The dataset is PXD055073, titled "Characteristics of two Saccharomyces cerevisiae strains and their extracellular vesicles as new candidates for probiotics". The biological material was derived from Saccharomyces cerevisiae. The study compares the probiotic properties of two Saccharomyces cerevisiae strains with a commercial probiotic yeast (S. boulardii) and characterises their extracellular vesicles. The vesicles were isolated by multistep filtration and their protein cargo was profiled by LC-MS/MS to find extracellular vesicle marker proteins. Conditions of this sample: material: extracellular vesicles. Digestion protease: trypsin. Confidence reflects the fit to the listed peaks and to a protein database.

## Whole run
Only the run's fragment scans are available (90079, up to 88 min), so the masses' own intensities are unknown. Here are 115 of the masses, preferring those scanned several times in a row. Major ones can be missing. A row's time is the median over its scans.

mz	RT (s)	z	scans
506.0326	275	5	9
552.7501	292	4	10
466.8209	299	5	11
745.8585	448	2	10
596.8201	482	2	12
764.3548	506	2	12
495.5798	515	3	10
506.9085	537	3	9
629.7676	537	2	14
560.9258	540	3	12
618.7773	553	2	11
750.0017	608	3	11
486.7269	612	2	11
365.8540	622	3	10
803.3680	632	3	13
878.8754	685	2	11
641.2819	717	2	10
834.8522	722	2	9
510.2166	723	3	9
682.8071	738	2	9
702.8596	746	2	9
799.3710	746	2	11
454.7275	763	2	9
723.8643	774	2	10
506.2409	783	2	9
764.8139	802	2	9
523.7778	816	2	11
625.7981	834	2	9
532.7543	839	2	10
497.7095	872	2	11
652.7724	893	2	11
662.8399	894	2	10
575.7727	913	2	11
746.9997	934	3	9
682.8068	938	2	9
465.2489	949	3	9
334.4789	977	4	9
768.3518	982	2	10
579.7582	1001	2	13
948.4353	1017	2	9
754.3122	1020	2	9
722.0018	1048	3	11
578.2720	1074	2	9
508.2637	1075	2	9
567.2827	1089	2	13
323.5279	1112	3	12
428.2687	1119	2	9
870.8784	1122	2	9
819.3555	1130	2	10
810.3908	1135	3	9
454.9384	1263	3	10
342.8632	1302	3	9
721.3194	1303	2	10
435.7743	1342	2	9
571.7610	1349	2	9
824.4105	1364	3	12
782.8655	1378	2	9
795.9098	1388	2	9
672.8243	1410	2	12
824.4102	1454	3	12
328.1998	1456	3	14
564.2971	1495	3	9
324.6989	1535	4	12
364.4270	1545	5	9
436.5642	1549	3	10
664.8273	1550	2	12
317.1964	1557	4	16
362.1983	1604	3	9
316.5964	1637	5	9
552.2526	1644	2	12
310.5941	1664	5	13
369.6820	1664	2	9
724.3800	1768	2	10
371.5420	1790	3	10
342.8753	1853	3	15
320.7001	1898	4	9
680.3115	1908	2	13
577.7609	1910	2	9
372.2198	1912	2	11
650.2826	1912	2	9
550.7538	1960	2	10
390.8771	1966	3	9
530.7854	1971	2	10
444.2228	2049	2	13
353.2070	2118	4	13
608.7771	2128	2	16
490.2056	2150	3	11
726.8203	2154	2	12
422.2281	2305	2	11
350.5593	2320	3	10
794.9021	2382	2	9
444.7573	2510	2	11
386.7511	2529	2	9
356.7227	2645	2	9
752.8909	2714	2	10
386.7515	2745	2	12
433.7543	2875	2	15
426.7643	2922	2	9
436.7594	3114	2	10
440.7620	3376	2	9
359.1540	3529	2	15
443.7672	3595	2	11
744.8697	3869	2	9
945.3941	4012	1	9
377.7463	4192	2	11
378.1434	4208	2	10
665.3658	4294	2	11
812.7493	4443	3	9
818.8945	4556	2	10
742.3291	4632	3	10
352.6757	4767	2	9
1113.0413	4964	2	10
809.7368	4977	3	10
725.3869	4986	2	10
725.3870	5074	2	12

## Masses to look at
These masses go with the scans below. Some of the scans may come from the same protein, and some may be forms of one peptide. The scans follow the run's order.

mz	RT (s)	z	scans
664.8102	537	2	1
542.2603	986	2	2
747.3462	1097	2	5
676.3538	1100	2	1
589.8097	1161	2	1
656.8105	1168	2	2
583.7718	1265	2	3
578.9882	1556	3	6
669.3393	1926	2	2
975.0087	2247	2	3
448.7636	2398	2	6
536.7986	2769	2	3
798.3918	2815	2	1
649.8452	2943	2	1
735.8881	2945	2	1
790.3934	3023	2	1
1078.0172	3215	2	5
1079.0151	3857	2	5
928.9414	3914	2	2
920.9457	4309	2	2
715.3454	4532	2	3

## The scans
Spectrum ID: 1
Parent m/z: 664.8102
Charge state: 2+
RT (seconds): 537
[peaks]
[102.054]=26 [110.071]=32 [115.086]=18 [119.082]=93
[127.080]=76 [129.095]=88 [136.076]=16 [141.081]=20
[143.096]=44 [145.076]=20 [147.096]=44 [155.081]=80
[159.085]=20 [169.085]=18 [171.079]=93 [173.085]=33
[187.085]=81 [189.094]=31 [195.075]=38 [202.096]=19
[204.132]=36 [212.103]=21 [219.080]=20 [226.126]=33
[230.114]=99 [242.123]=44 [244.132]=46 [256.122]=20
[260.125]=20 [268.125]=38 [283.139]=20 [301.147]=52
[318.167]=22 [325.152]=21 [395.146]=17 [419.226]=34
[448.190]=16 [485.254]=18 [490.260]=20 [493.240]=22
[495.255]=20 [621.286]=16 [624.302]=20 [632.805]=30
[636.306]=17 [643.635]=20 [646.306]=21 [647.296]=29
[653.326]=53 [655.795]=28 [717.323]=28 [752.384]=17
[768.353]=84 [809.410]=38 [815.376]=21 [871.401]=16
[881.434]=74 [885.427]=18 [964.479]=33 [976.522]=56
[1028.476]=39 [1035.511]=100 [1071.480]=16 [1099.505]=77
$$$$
Peaks accounted for: y2 at 204.132; y4 at 419.226; y5 at 490.260; y6 at 653.326; y7 at 768.353; y8 at 881.434; y9 at 1028.476; y10 at 1099.505; b2 at 230.114; b3 at 301.147; b4 at 448.190; y6-NH3 at 636.306; y6-H2O++ at 318.167; y9-CH4SO at 964.479; y10-CH4SO at 1035.511; b2-H2O at 212.103; b3-H2O at 283.139; p-H2O++ at 655.795; immonium Y at 136.076
Possible identities:
* TQAM(+15.99)IDYATNGK, firm

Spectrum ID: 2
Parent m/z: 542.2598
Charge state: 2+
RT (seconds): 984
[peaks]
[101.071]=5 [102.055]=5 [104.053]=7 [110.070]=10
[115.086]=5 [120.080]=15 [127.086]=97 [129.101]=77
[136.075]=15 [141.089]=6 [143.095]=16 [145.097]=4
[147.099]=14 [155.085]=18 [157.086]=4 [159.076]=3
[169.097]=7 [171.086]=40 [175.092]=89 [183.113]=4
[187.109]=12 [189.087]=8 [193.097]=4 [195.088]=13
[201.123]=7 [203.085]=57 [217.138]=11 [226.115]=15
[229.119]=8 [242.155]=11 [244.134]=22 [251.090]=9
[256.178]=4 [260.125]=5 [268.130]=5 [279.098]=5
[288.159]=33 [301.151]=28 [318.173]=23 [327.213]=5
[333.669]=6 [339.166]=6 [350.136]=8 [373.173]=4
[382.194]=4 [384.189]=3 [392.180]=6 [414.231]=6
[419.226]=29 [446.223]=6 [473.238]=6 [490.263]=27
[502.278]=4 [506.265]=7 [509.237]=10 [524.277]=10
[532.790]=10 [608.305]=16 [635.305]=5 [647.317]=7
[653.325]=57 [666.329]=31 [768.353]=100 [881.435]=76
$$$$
Against scan 1, this peptide measures about 245.10 Da lighter. Shared peaks include scan 1's y4, y5, y6, y7 and y8. Shifted by that mass: that scan's b4 to 203.085 (b2 here).
Peaks accounted for: y3 at 318.173; y4 at 419.226; y5 at 490.263; y6 at 653.325; y7 at 768.353; y8 at 881.435; b2 at 203.085; y1-H2O at 129.101; y2-NH3 at 187.109; y3-NH3 at 301.151; y5-NH3 at 473.238; a2 at 175.092; int ID-CO at 201.123; int ID at 229.119; int DY at 279.098; int DYA at 350.136; int IDY at 392.180; immonium M at 104.053; immonium Y at 136.075
Possible identities:
* AMIDYATNGK, firm

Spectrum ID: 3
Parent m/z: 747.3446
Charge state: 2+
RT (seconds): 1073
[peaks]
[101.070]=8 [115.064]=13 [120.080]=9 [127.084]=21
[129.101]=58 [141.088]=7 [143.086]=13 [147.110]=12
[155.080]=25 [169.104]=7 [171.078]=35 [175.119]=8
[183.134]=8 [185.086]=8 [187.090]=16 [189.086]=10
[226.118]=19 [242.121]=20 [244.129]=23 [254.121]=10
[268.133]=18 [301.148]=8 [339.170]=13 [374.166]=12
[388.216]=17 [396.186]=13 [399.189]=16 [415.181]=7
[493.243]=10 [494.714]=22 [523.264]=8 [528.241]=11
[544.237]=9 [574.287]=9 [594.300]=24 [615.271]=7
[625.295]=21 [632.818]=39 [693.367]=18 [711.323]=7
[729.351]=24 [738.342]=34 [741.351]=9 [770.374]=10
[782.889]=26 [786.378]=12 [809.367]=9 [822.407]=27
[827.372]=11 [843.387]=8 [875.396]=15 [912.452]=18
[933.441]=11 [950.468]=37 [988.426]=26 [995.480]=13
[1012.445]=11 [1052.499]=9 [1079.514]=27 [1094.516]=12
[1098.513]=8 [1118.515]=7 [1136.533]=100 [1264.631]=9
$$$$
Peaks accounted for: y1 at 175.119; y4 at 523.264; y5 at 594.300; y6 at 693.367; y7 at 822.407; y8 at 950.468; y9 at 1079.514; y10 at 1136.533; y11 at 1264.631; y11++ at 632.818; b5 at 544.237; y8-NH3 at 933.441; y10-H2O at 1118.515; p-H2O++ at 738.342; int DKG at 301.148; immonium Q at 101.070
Possible identities:
* NDKGEQEVAQGYR, good

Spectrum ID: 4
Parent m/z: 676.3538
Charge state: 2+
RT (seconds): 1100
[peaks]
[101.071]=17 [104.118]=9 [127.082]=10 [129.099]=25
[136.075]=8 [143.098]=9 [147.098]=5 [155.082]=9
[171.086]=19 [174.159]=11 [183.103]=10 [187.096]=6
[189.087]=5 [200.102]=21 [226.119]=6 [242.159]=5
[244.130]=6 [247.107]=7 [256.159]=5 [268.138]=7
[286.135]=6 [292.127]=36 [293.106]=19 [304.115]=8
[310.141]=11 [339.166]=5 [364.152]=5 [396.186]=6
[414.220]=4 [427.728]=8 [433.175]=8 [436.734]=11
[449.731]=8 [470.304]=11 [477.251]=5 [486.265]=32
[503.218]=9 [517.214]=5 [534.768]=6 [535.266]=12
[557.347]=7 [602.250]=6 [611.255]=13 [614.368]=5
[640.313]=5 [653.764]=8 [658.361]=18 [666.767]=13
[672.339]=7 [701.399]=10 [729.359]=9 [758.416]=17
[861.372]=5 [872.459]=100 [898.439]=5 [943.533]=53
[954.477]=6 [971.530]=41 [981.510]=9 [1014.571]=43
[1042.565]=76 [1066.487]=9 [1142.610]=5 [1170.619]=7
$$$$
Peaks accounted for: y2 at 310.141; b4 at 470.304; b5 at 557.347; b6 at 614.368; b7 at 701.399; b8 at 758.416; b9 at 872.459; b9++ at 436.734; b10 at 971.530; b10++ at 486.265; b11 at 1042.565; b12 at 1170.619; y3-NH3 at 364.152; b9-H2O++ at 427.728; a10 at 943.533; a11 at 1014.571; immonium Q at 101.071; immonium Y at 136.075
Possible identities:
* RVTISGSGNVAQY, firm

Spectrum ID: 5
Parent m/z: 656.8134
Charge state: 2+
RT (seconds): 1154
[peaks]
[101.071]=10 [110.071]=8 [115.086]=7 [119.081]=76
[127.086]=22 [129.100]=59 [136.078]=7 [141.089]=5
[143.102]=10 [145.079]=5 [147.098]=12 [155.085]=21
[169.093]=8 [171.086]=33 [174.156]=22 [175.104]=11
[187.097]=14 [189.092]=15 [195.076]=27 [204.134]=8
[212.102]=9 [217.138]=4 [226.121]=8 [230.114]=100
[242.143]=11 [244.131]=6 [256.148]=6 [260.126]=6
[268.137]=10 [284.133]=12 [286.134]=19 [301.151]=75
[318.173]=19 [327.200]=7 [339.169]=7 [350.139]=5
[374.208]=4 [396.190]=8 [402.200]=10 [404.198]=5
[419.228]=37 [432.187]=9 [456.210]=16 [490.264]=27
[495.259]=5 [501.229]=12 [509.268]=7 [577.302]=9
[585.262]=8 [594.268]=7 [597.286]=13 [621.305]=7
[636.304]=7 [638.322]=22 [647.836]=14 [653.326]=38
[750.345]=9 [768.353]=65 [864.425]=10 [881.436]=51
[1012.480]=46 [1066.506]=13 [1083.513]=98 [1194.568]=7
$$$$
Relative to scan 1, the neutral mass is about 15.99 Da lighter. Shared peaks include that scan's b2, b3, y2, y4, y5, y6, y7 and y8. Moved by the same mass: scan 1's b4 to 432.187, y9 to 1012.480, y10 to 1083.513.
Peaks accounted for: y2 at 204.134; y3 at 318.173; y4 at 419.228; y5 at 490.264; y6 at 653.326; y7 at 768.353; y8 at 881.436; y9 at 1012.480; y10 at 1083.513; b2 at 230.114; b3 at 301.151; b4 at 432.187; y4-NH3 at 402.200; y6-NH3 at 636.304; y7-H2O at 750.345; y11-H2O++ at 597.286; b2-H2O at 212.102; a4 at 404.198; immonium Q at 101.071; immonium Y at 136.078
Possible identities:
* TQAMIDYATNGK, firm

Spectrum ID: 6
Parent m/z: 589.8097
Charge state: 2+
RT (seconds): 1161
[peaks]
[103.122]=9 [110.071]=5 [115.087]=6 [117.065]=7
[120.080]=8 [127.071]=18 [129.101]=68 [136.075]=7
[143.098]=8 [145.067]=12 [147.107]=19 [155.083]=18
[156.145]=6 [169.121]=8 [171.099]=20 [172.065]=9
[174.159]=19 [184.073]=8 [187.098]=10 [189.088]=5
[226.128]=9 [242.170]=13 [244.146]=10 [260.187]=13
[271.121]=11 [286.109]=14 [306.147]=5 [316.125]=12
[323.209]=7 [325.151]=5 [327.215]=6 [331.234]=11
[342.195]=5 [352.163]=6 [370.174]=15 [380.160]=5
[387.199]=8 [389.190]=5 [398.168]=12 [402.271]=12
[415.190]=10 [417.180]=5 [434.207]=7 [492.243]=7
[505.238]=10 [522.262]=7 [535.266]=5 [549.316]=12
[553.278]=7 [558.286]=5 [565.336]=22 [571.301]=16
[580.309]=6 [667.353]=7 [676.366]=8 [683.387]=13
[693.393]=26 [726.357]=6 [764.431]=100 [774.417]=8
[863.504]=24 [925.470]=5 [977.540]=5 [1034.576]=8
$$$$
Peaks accounted for: y3 at 331.234; y4 at 402.271; y5 at 565.336; y6 at 693.393; y7 at 764.431; y8 at 863.504; y9 at 977.540; b4 at 316.125; b5 at 415.190; y1-H2O at 129.101; y6-NH3 at 676.366; b3-H2O at 184.073; b5-NH3 at 398.168; a2 at 117.065; a5 at 387.199; int YAA at 306.147; int AQYA at 434.207; immonium Y at 136.075
Possible identities:
* GSGNVAQYAALK, firm

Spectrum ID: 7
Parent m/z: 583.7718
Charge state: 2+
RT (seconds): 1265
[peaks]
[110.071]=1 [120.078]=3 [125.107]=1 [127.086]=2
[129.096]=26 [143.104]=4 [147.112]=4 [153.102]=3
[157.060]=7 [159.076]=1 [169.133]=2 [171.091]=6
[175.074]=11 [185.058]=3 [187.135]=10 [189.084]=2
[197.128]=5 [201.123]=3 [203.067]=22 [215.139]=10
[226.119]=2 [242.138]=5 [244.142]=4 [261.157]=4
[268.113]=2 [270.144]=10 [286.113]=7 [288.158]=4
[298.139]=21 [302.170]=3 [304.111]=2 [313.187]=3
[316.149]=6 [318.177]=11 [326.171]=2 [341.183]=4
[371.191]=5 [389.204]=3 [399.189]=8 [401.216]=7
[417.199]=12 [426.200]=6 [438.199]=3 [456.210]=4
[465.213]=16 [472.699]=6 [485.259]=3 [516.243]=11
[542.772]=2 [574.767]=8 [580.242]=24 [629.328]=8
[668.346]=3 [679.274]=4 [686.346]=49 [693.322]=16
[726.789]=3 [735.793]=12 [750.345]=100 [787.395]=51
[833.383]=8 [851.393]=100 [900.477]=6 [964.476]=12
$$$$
Peaks accounted for: y1 at 147.112; y3 at 261.157; y4 at 318.177; y5 at 465.213; y6 at 580.242; y7 at 693.322; y8 at 750.345; y9 at 851.393; y9++ at 426.200; y10 at 964.476; b2 at 203.067; b3 at 316.149; b4 at 417.199; y5-CH4SO at 401.216; y6-CH4SO at 516.243; y7-CH4SO at 629.328; y8-CH4SO at 686.346; y9-CH4SO at 787.395; y9-H2O at 833.383; y10-CH4SO at 900.477; b2-H2O at 185.058; b3-H2O at 298.139; b4-H2O at 399.189; b5-H2O at 456.210; a2 at 175.074; a3 at 288.158; a4 at 389.204; p-H2O++ at 574.767; int TG at 159.076; int LT-H2O at 197.128; int SL at 201.123; int LT at 215.139; int SLT at 302.170
Possible identities:
* N(+0.98)SLTGLDM(+15.99)GGGK, firm

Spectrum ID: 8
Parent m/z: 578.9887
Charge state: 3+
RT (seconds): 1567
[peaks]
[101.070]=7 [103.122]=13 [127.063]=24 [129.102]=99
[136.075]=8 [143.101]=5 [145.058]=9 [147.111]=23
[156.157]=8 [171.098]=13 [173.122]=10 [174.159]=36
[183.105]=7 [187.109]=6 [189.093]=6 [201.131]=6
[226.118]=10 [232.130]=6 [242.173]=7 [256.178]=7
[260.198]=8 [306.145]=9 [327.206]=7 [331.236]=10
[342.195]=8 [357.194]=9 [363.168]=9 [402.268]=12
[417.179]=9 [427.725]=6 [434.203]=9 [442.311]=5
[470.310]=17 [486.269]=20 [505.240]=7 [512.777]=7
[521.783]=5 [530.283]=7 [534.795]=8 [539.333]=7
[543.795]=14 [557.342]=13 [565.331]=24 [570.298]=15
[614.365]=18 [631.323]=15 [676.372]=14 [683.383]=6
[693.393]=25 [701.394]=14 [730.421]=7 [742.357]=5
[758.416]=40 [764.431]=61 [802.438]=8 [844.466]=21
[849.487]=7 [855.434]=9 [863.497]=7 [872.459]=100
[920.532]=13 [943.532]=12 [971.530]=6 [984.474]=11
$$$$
Relative to scan 4, the neutral mass is about 383.25 Da heavier. Shared peaks include scan 4's b4, b5, b6, b7, b8, b9, b10 and b10++. Shifted by that mass: that scan's y2 to 693.393 (y6 here).
Peaks accounted for: y1 at 147.111; y2 at 260.198; y3 at 331.236; y4 at 402.268; y5 at 565.331; y6 at 693.393; y7 at 764.431; y8 at 863.497; b2 at 256.178; b4 at 470.310; b5 at 557.342; b6 at 614.365; b7 at 701.394; b8 at 758.416; b9 at 872.459; b10 at 971.530; b10++ at 486.269; b11++ at 521.783; y1-H2O at 129.102; y6-NH3 at 676.372; b5-H2O at 539.333; b7-H2O at 683.383; b7-H2O++ at 342.195; b9-NH3 at 855.434; b9-H2O++ at 427.725; b11-H2O++ at 512.777; a4 at 442.311; a8 at 730.421; a9 at 844.466; a10 at 943.532; int YAA at 306.145; int AQY at 363.168; int AQYA at 434.203; immonium Q at 101.070; immonium Y at 136.075
Possible identities:
* RVTISGSGNVAQYAALK, firm

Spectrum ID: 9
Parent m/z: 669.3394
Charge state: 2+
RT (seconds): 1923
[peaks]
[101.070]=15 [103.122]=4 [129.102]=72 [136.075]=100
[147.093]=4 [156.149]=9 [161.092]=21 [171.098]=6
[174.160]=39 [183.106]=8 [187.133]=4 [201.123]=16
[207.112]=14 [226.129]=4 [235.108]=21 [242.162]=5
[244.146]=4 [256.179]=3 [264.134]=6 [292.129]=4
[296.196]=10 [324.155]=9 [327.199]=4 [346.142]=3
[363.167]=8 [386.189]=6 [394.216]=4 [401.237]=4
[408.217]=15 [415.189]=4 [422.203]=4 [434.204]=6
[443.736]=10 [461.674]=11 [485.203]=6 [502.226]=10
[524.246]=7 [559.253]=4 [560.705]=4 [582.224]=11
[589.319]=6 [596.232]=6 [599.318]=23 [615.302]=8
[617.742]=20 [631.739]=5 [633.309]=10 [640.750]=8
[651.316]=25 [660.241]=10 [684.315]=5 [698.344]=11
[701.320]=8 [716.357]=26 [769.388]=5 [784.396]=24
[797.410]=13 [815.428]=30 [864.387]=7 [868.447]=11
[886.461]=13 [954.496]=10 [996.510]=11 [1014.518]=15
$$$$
Peaks accounted for: y2 at 161.092; y3 at 324.155; b2 at 201.123; b4 at 401.237; b8 at 716.357; b9 at 815.428; b10 at 886.461; b11 at 1014.518; y4-H2O at 434.204; b3-H2O at 296.196; b8-H2O at 698.344; b9-H2O at 797.410; b10-H2O at 868.447; b11-H2O at 996.510; int AQY at 363.167; immonium Q at 101.070; immonium Y at 136.075
Possible identities:
* VTISGSGNVAQYAA, firm

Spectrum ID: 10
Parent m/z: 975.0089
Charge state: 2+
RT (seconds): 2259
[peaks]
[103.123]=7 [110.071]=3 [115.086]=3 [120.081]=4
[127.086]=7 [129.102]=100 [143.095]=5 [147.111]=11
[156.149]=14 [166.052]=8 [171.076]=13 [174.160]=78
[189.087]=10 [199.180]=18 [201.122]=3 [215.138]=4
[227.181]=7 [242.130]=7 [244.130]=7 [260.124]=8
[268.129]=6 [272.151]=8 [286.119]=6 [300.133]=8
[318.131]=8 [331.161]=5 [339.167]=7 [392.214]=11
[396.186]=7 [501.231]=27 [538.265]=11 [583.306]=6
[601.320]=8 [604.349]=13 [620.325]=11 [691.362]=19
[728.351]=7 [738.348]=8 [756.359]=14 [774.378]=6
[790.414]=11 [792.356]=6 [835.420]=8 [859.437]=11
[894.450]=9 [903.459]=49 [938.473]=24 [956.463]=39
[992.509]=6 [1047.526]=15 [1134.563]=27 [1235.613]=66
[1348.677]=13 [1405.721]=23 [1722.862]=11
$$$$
Peaks accounted for: y1 at 147.111; y4 at 392.214; y6 at 620.325; y7 at 691.362; y10 at 1047.526; y11 at 1134.563; y12 at 1235.613; y14 at 1405.721; b6 at 601.320; y1-H2O at 129.102; y2-NH3 at 201.122; b6-H2O at 583.306; a2 at 199.180; int SET at 318.131
Possible identities:
* IISETGITSEQVADISSAK, firm

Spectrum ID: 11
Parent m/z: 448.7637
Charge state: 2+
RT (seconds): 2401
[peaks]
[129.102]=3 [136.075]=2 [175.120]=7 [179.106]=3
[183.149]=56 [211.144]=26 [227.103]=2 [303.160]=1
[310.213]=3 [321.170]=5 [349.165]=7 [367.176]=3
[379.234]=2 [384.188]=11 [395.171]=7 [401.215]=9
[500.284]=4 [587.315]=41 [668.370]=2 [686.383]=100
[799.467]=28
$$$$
Peaks accounted for: y1 at 175.120; y3 at 401.215; y4 at 500.284; y5 at 587.315; y6 at 686.383; y7 at 799.467; b2 at 211.144; b3 at 310.213; y3-NH3 at 384.188; y6-H2O at 668.370; b4-H2O at 379.234; a2 at 183.149; int PE at 227.103
Possible identities:
* PIVSVPER, firm

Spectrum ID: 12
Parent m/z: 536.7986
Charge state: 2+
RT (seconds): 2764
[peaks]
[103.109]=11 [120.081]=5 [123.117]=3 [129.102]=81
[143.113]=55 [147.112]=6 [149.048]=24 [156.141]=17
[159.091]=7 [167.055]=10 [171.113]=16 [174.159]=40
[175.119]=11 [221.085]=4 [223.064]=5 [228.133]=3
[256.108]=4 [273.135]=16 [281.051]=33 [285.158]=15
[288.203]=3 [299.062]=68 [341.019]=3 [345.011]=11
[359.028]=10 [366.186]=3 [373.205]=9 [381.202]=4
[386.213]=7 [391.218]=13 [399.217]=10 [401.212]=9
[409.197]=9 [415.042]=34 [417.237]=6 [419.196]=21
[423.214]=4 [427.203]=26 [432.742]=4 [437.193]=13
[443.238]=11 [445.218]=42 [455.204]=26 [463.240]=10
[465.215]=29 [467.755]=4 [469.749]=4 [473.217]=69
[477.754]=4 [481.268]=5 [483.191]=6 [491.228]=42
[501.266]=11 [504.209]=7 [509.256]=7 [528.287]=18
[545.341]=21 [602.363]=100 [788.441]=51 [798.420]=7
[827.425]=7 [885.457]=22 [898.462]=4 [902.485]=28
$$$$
Peaks accounted for: y1 at 175.119; y2 at 288.203; y5 at 545.341; y6 at 602.363; y7 at 788.441; y8 at 902.485; b2 at 171.113; b3 at 285.158; y7-NH3++ at 386.213; y8-NH3 at 885.457; p-NH3++ at 528.287; immonium W at 159.091
Possible identities:
* GLNWGGSLIR, firm

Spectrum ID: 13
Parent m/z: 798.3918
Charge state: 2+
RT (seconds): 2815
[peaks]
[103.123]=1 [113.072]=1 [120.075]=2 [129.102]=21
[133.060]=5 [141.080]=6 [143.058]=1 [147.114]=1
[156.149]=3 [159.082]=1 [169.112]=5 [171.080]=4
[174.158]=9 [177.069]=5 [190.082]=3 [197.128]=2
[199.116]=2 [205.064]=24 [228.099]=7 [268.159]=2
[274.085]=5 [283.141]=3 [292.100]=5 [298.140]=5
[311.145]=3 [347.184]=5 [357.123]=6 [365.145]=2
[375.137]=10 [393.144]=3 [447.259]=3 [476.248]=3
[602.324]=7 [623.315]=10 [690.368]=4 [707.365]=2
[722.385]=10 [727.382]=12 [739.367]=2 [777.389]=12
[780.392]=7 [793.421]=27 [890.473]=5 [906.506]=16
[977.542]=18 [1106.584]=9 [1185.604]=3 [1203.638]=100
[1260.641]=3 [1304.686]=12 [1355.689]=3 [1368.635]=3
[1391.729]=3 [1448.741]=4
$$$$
Peaks accounted for: y4 at 476.248; y5 at 623.315; y6 at 722.385; y7 at 793.421; y8 at 906.506; y9 at 977.542; y10 at 1106.584; y11 at 1203.638; y11++ at 602.324; y12 at 1304.686; y13 at 1391.729; y14 at 1448.741; b2 at 205.064; b3 at 292.100; b4 at 393.144; b3-CH4SO at 228.099; b3-H2O at 274.085; b4-H2O at 375.137; b8-CH4SO at 739.367; a2 at 177.069; int PEA at 298.140
Possible identities:
* M(+15.99)GSTPEAIAVFETAR, firm

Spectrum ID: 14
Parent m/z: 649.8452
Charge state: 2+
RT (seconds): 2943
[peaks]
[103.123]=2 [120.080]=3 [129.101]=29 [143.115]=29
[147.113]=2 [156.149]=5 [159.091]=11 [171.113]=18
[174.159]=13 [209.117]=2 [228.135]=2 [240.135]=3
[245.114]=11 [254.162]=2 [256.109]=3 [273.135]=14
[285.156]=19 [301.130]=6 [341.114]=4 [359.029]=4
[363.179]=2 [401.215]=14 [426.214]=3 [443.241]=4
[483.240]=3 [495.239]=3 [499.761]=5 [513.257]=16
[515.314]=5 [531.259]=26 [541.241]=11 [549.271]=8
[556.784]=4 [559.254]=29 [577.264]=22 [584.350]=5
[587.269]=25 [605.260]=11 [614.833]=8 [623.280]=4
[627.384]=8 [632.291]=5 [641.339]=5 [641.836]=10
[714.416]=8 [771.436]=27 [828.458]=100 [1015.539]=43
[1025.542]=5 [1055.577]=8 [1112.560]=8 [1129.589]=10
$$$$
Compared with scan 12, the neutral mass is about 226.09 Da heavier. The peaks in common include scan 12's b2 and b3. Moved by the same mass: that scan's y1 to 401.215 (y3 here), y5 to 771.436 (y7 here), y6 to 828.458 (y8 here).
Peaks accounted for: y2 at 245.114; y3 at 401.215; y5 at 627.384; y6 at 714.416; y7 at 771.436; y8 at 828.458; b2 at 171.113; b3 at 285.156; p-NH3++ at 641.339; int WGG at 301.130; immonium W at 159.091
Possible identities:
* GLNWGGSLIRPE, firm

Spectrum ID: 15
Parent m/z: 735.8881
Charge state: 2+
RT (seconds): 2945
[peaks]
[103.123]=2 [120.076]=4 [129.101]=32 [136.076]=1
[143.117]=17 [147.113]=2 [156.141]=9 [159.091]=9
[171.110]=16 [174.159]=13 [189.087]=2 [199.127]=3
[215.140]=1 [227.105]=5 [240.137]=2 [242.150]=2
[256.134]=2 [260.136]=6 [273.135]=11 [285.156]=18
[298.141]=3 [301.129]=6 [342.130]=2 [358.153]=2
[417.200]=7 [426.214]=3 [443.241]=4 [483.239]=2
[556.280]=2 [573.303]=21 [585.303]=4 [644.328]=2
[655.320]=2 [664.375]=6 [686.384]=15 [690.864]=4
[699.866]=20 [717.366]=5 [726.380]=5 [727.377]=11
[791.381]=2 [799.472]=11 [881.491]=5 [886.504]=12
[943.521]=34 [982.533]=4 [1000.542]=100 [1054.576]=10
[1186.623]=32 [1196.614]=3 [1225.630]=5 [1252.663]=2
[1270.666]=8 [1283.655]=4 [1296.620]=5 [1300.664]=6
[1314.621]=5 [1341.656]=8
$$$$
Against scan 14, this peptide measures about 172.09 Da heavier. Recurring here: scan 14's b2 and b3. Shifted by that mass: that scan's y2 to 417.200 (y4 here), y3 to 573.303 (y5 here), y5 to 799.472 (y7 here), y6 to 886.504 (y8 here), y7 to 943.521 (y9 here).
Peaks accounted for: y4 at 417.200; y5 at 573.303; y6 at 686.384; y7 at 799.472; y8 at 886.504; y9 at 943.521; y10 at 1000.542; y11 at 1186.623; y12 at 1300.664; b2 at 171.110; b3 at 285.156; b10 at 1054.576; y5-NH3 at 556.280; y10-H2O at 982.533; y11-NH3++ at 585.303; y12-NH3 at 1283.655; a2 at 143.117; p-NH3++ at 727.377; int NW-CO at 273.135; int PEA at 298.141; int NW at 301.129; int NWG at 358.153; immonium W at 159.091
Possible identities:
* GLNWGGSLIRPEAT, firm

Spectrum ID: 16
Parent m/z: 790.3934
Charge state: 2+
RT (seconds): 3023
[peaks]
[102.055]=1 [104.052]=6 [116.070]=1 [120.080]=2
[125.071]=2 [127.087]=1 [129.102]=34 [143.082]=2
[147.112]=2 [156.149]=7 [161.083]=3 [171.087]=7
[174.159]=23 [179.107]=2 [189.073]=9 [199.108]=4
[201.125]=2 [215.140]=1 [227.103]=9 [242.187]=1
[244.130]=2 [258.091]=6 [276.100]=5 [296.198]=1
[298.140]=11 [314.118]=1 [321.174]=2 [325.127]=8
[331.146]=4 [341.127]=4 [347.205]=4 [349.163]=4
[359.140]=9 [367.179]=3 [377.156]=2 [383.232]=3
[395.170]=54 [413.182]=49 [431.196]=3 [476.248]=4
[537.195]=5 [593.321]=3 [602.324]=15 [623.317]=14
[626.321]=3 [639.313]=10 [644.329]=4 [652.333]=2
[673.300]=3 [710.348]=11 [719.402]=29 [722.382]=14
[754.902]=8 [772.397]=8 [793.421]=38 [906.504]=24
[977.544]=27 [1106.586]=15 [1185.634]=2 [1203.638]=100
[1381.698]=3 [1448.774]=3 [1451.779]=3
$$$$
Relative to scan 13, the neutral mass is about 16.00 Da lighter. Shared peaks include scan 13's y5, y6, y7, y8, y9, y10, y11 and y11++. Shifted by that mass: scan 13's b3 to 276.100, b4 to 377.156.
Peaks accounted for: y3 at 347.205; y4 at 476.248; y5 at 623.317; y6 at 722.382; y7 at 793.421; y8 at 906.504; y9 at 977.544; y10 at 1106.586; y11 at 1203.638; y11++ at 602.324; b3 at 276.100; b4 at 377.156; y11-H2O at 1185.634; y11-H2O++ at 593.321; y12-NH3++ at 644.329; b3-H2O at 258.091; b4-H2O at 359.140; int TP at 199.108; int PE at 227.103; int PEA at 298.140; immonium E at 102.055; immonium M at 104.052; immonium F at 120.080
Possible identities:
* MGSTPEAIAVFETAR, firm

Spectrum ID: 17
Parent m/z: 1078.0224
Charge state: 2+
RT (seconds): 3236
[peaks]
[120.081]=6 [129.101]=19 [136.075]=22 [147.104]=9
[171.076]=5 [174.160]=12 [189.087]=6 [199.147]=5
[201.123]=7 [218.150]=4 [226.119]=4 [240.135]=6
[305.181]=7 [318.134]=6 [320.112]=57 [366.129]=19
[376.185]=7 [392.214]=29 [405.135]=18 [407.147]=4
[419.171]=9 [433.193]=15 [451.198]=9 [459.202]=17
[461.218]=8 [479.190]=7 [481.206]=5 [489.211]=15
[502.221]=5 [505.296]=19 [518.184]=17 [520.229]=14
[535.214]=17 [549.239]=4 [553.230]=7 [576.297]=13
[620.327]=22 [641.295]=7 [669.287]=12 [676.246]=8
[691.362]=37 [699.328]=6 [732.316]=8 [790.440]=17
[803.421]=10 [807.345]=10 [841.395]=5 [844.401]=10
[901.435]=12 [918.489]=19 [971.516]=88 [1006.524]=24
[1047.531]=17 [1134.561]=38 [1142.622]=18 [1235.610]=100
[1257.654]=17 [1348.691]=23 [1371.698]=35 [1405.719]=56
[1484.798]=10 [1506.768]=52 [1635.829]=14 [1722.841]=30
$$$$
Compared with scan 10, the neutral mass is about 206.03 Da heavier. Recurring here: that scan's y4, y6, y7, y10, y11, y12 and y14. Shifted by that mass: scan 10's b6 to 807.345 (b8 here).
Peaks accounted for: y2 at 218.150; y3 at 305.181; y4 at 392.214; y5 at 505.296; y6 at 620.327; y7 at 691.362; y8 at 790.440; y9 at 918.489; y10 at 1047.531; y11 at 1134.561; y12 at 1235.610; y13 at 1348.691; y14 at 1405.719; y15 at 1506.768; y16 at 1635.829; y17 at 1722.841; b3 at 320.112; b4 at 433.193; b5 at 520.229; b8 at 807.345; y1-H2O at 129.101; y2-NH3 at 201.123; b5-H2O at 502.221; b7-H2O at 732.316; int TS-H2O at 171.076; int TS at 189.087
Possible identities:
* GC(+45.99)IISETGITSEQVADISSAK, good

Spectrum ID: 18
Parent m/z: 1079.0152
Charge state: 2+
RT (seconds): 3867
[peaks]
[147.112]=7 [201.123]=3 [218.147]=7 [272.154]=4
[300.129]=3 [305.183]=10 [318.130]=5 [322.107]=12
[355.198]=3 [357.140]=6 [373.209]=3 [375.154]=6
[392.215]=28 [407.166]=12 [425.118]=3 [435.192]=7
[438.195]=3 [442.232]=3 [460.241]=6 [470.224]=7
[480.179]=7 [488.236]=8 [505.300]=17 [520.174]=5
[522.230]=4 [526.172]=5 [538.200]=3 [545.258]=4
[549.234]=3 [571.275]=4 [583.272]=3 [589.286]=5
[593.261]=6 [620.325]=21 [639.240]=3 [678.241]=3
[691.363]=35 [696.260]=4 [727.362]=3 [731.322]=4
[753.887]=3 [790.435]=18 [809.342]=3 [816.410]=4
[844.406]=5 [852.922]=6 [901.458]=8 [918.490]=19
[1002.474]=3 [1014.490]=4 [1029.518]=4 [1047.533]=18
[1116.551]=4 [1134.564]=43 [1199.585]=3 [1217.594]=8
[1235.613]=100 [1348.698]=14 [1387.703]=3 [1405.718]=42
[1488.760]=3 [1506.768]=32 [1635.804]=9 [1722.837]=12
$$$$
Compared with scan 17, this peptide measures about 1.99 Da heavier. Recurring here: scan 17's y10, y11, y12, y13, y14, y15, y16 and y17. Shifted by that mass: that scan's b8 to 809.342.
Peaks accounted for: y1 at 147.112; y3 at 305.183; y4 at 392.215; y5 at 505.300; y6 at 620.325; y7 at 691.363; y8 at 790.435; y9 at 918.490; y10 at 1047.533; y11 at 1134.564; y12 at 1235.613; y13 at 1348.698; y14 at 1405.718; y15 at 1506.768; y15++ at 753.887; y16 at 1635.804; y17 at 1722.837; b3 at 322.107; b4 at 435.192; b8 at 809.342; y2-NH3 at 201.123; y9-NH3 at 901.458; y10-H2O at 1029.518; y11-H2O at 1116.551; y12-H2O at 1217.594; y14-H2O at 1387.703; y15-H2O at 1488.760; y17-H2O++ at 852.922; int SET at 318.130; int TGIT at 373.209; int SETG at 375.154
Possible identities:
* GC(+47.98)IISETGITSEQVADISSAK, good

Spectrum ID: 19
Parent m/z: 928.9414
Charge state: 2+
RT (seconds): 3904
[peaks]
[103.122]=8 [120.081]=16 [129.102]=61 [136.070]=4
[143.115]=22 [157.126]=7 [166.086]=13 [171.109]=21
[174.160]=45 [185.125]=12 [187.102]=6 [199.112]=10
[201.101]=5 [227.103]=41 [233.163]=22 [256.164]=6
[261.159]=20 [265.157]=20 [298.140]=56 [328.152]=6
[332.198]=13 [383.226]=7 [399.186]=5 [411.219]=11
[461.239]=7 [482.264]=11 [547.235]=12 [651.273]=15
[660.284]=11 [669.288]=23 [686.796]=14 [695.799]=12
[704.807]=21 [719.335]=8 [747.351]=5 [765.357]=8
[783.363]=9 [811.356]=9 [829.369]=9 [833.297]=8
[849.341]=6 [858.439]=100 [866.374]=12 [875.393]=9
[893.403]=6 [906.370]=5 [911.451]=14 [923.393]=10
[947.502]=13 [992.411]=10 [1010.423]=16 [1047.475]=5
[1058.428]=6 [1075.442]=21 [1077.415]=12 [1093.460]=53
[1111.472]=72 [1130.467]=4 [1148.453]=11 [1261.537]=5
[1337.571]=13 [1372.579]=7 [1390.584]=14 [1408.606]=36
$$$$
Peaks accounted for: y1 at 166.086; y2 at 265.157; b2 at 261.159; b3 at 332.198; b4 at 461.239; b7 at 719.335; b8 at 866.374; b9 at 923.393; b10 at 1010.423; b11 at 1111.472; b13 at 1337.571; b14 at 1408.606; b8-NH3 at 849.341; b9-NH3 at 906.370; b10-H2O at 992.411; b11-CH4SO at 1047.475; b11-H2O at 1093.460; b14-H2O at 1390.584; a2 at 233.163; int AIA at 256.164; int PEA at 298.140; int TPE at 328.152; int TPEA at 399.186; int PEAIA at 482.264; immonium F at 120.081
Possible identities:
* FIAEGSNM(+15.99)GSTPEAIAVF, firm

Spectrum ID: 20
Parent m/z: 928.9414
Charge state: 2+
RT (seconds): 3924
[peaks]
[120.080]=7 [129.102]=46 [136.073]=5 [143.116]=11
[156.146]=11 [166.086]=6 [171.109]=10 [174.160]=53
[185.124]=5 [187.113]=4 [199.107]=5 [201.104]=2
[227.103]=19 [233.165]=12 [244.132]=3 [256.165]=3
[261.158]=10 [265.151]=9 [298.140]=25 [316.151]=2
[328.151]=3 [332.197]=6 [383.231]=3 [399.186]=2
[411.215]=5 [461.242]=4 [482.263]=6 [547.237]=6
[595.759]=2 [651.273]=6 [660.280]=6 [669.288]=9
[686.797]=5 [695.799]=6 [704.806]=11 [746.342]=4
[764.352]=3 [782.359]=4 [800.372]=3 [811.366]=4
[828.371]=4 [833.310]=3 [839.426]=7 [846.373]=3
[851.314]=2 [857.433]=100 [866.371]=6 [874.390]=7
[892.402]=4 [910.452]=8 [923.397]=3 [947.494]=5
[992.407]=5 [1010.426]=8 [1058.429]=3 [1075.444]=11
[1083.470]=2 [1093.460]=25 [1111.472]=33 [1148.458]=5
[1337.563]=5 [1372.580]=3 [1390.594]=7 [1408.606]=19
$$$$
The same precursor as scan 19 and at about the same time. Shared peaks include that scan's b8, b9, b10, b11, b13, b14, y1 and y2.
Peaks accounted for: y1 at 166.086; y2 at 265.151; b2 at 261.158; b3 at 332.197; b4 at 461.242; b8 at 866.371; b9 at 923.397; b10 at 1010.426; b11 at 1111.472; b13 at 1337.563; b14 at 1408.606; b10-H2O at 992.407; b11-H2O at 1093.460; b14-H2O at 1390.594; a2 at 233.165; a11 at 1083.470; int AIA at 256.165; int PEA at 298.140; int TPE at 328.151; int TPEA at 399.186; int PEAIA at 482.263; immonium F at 120.080
Possible identities:
* FIAEGSNM(+15.99)GSTPEAIAVF, firm

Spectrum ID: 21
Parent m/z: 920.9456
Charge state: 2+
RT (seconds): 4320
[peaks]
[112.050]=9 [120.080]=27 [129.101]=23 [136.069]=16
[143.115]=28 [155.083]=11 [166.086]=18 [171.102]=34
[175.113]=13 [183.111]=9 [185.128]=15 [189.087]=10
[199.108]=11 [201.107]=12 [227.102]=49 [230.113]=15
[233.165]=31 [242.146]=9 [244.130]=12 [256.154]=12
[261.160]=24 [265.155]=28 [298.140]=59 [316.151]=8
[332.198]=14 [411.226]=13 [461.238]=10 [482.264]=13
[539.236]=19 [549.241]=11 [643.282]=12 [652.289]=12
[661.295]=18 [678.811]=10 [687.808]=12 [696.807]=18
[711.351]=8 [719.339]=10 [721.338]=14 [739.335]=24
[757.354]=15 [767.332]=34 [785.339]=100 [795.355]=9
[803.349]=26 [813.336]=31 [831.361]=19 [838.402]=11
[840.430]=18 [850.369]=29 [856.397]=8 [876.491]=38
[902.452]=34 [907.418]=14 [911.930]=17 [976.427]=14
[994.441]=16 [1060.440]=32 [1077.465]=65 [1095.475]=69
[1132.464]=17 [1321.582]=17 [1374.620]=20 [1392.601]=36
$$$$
Against scan 19, the neutral mass is about 15.99 Da lighter. Shared peaks include that scan's b2, b3, b4, b7, y1 and y2. Shifted by that mass: scan 19's b8 to 850.369, b10 to 994.441, b11 to 1095.475, b13 to 1321.582, b14 to 1392.601.
Peaks accounted for: y1 at 166.086; y2 at 265.155; b2 at 261.160; b3 at 332.198; b4 at 461.238; b7 at 719.339; b8 at 850.369; b10 at 994.441; b11 at 1095.475; b13 at 1321.582; b14 at 1392.601; b10-H2O at 976.427; b11-H2O at 1077.465; b14-H2O at 1374.620; a2 at 233.165; p-H2O++ at 911.930; int PEA at 298.140; int PEAI at 411.226; int PEAIA at 482.264; immonium F at 120.080
Possible identities:
* FIAEGSNMGSTPEAIAVF, firm

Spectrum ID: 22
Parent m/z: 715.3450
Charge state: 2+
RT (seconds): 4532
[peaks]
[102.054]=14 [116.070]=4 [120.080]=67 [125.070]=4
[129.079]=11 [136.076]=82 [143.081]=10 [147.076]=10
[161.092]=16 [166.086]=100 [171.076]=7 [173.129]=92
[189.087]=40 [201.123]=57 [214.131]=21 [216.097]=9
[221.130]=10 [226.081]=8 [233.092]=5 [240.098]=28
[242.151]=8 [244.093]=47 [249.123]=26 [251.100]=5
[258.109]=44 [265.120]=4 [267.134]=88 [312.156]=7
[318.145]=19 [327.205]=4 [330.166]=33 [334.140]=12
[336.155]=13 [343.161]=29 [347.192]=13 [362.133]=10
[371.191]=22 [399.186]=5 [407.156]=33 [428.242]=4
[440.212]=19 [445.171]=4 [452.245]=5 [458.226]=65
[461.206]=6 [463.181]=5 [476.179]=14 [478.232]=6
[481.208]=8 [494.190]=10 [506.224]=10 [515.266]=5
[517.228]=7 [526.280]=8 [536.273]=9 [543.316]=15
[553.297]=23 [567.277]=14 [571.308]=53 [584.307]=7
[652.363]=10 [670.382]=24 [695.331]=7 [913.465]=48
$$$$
Peaks accounted for: y1 at 166.086; y2 at 267.134; y4 at 517.228; b2 at 201.123; b3 at 330.166; b4 at 458.226; b5 at 571.308; b6 at 670.382; b8 at 913.465; y2-H2O at 249.123; y3-H2O at 336.155; b3-H2O at 312.156; b4-H2O at 440.212; b5-H2O at 553.297; b6-H2O at 652.363; a2 at 173.129; a5 at 543.316; int ST-CO at 161.092; int ST-H2O at 171.076; int ST at 189.087; int NE-CO at 216.097; int NE-H2O at 226.081; int EQ-H2O at 240.098; int QI at 242.151; int NE at 244.093; int EQ at 258.109; int IVN at 327.205; int VNE at 343.161; int LEQ at 371.191; int NEY at 407.156; int NEYS at 494.190; int VNEY at 506.224; immonium E at 102.054; immonium F at 120.080; immonium Y at 136.076
Possible identities:
* SLEQIVNEYSTF, firm

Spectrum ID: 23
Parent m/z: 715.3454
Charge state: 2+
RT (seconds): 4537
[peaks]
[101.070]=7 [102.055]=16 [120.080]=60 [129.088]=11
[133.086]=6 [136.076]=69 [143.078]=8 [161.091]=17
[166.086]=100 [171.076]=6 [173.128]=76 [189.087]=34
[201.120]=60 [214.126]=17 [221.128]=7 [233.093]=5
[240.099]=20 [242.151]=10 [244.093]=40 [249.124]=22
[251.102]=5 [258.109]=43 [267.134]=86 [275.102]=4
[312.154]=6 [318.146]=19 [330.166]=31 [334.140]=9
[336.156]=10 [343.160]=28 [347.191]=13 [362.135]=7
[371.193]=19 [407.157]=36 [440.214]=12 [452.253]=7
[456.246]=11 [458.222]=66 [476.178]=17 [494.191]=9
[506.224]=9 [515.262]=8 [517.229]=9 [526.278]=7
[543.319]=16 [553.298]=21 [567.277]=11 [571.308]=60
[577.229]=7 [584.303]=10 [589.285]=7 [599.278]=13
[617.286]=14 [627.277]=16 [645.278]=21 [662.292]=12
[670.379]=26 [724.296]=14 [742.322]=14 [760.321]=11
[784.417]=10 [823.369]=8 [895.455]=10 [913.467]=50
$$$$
Same precursor as scan 22 and at about the same time. The peaks in common include that scan's b3, b4, b5, b6, b8, y1, y2 and y4.
Peaks accounted for: y1 at 166.086; y2 at 267.134; y4 at 517.229; y6 at 760.321; b2 at 201.120; b3 at 330.166; b4 at 458.222; b5 at 571.308; b6 at 670.379; b7 at 784.417; b8 at 913.467; y2-H2O at 249.124; y3-H2O at 336.156; b3-H2O at 312.154; b4-H2O at 440.214; b5-H2O at 553.298; b8-H2O at 895.455; a2 at 173.128; int ST-CO at 161.091; int ST-H2O at 171.076; int ST at 189.087; int YS-H2O at 233.093; int EQ-H2O at 240.099; int QI at 242.151; int NE at 244.093; int YS at 251.102; int EQ at 258.109; int VNE at 343.160; int LEQ at 371.193; int NEY at 407.157; int IVNE at 456.246; int NEYS at 494.191; int VNEY at 506.224; immonium Q at 101.070; immonium E at 102.055; immonium F at 120.080; immonium Y at 136.076
Possible identities:
* SLEQIVNEYSTF, firm

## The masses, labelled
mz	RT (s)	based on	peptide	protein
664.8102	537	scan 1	TQAM(+15.99)IDYATNGK	GDH1 (or a close relative)
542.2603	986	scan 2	AMIDYATNGK	GDH1 (or a close relative)
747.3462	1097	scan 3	NDKGEQEVAQGYR	GDH1
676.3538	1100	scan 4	RVTISGSGNVAQY	GDH1 (or a close relative)
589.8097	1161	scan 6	GSGNVAQYAALK	GDH1 (or a close relative)
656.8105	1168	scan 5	TQAMIDYATNGK	GDH1 (or a close relative)
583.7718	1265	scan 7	N(+0.98)SLTGLDM(+15.99)GGGK	GDH1
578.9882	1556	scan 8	RVTISGSGNVAQYAALK	GDH1 (or a close relative)
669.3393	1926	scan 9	VTISGSGNVAQYAA	GDH1 (or a close relative)
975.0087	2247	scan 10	IISETGITSEQVADISSAK	GDH1
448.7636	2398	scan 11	PIVSVPER	GDH1 (or a close relative)
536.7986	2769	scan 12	GLNWGGSLIR	GDH1 (or a close relative)
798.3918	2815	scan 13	M(+15.99)GSTPEAIAVFETAR	GDH1
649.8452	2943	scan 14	GLNWGGSLIRPE	GDH1 (or a close relative)
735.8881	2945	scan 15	GLNWGGSLIRPEAT	GDH1 (or a close relative)
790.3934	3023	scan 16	MGSTPEAIAVFETAR	GDH1
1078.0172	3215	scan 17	GC(+45.99)IISETGITSEQVADISSAK	GDH1
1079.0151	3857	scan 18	GC(+47.98)IISETGITSEQVADISSAK	GDH1
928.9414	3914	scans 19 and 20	FIAEGSNM(+15.99)GSTPEAIAVF	GDH1
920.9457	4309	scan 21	FIAEGSNMGSTPEAIAVF	GDH1
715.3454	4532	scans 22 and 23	SLEQIVNEYSTF	GDH1

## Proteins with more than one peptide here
- Scans 1, 2, 3, 4, 5, 6, 7, 8, 9, 10, 11, 12, 13, 14, 15, 16, 17, 18, 19, 20, 21, 22 and 23: 17 peptides of NADP-specific glutamate dehydrogenase 1 (GDH1, P07262). These scans cover residues 34-41, 51-63, 99-110, 180-193, 201-212, 219-235, 251-271, 276-287 and 334-355 of its 454 residues. 10 of the peptides could also come from a close relative.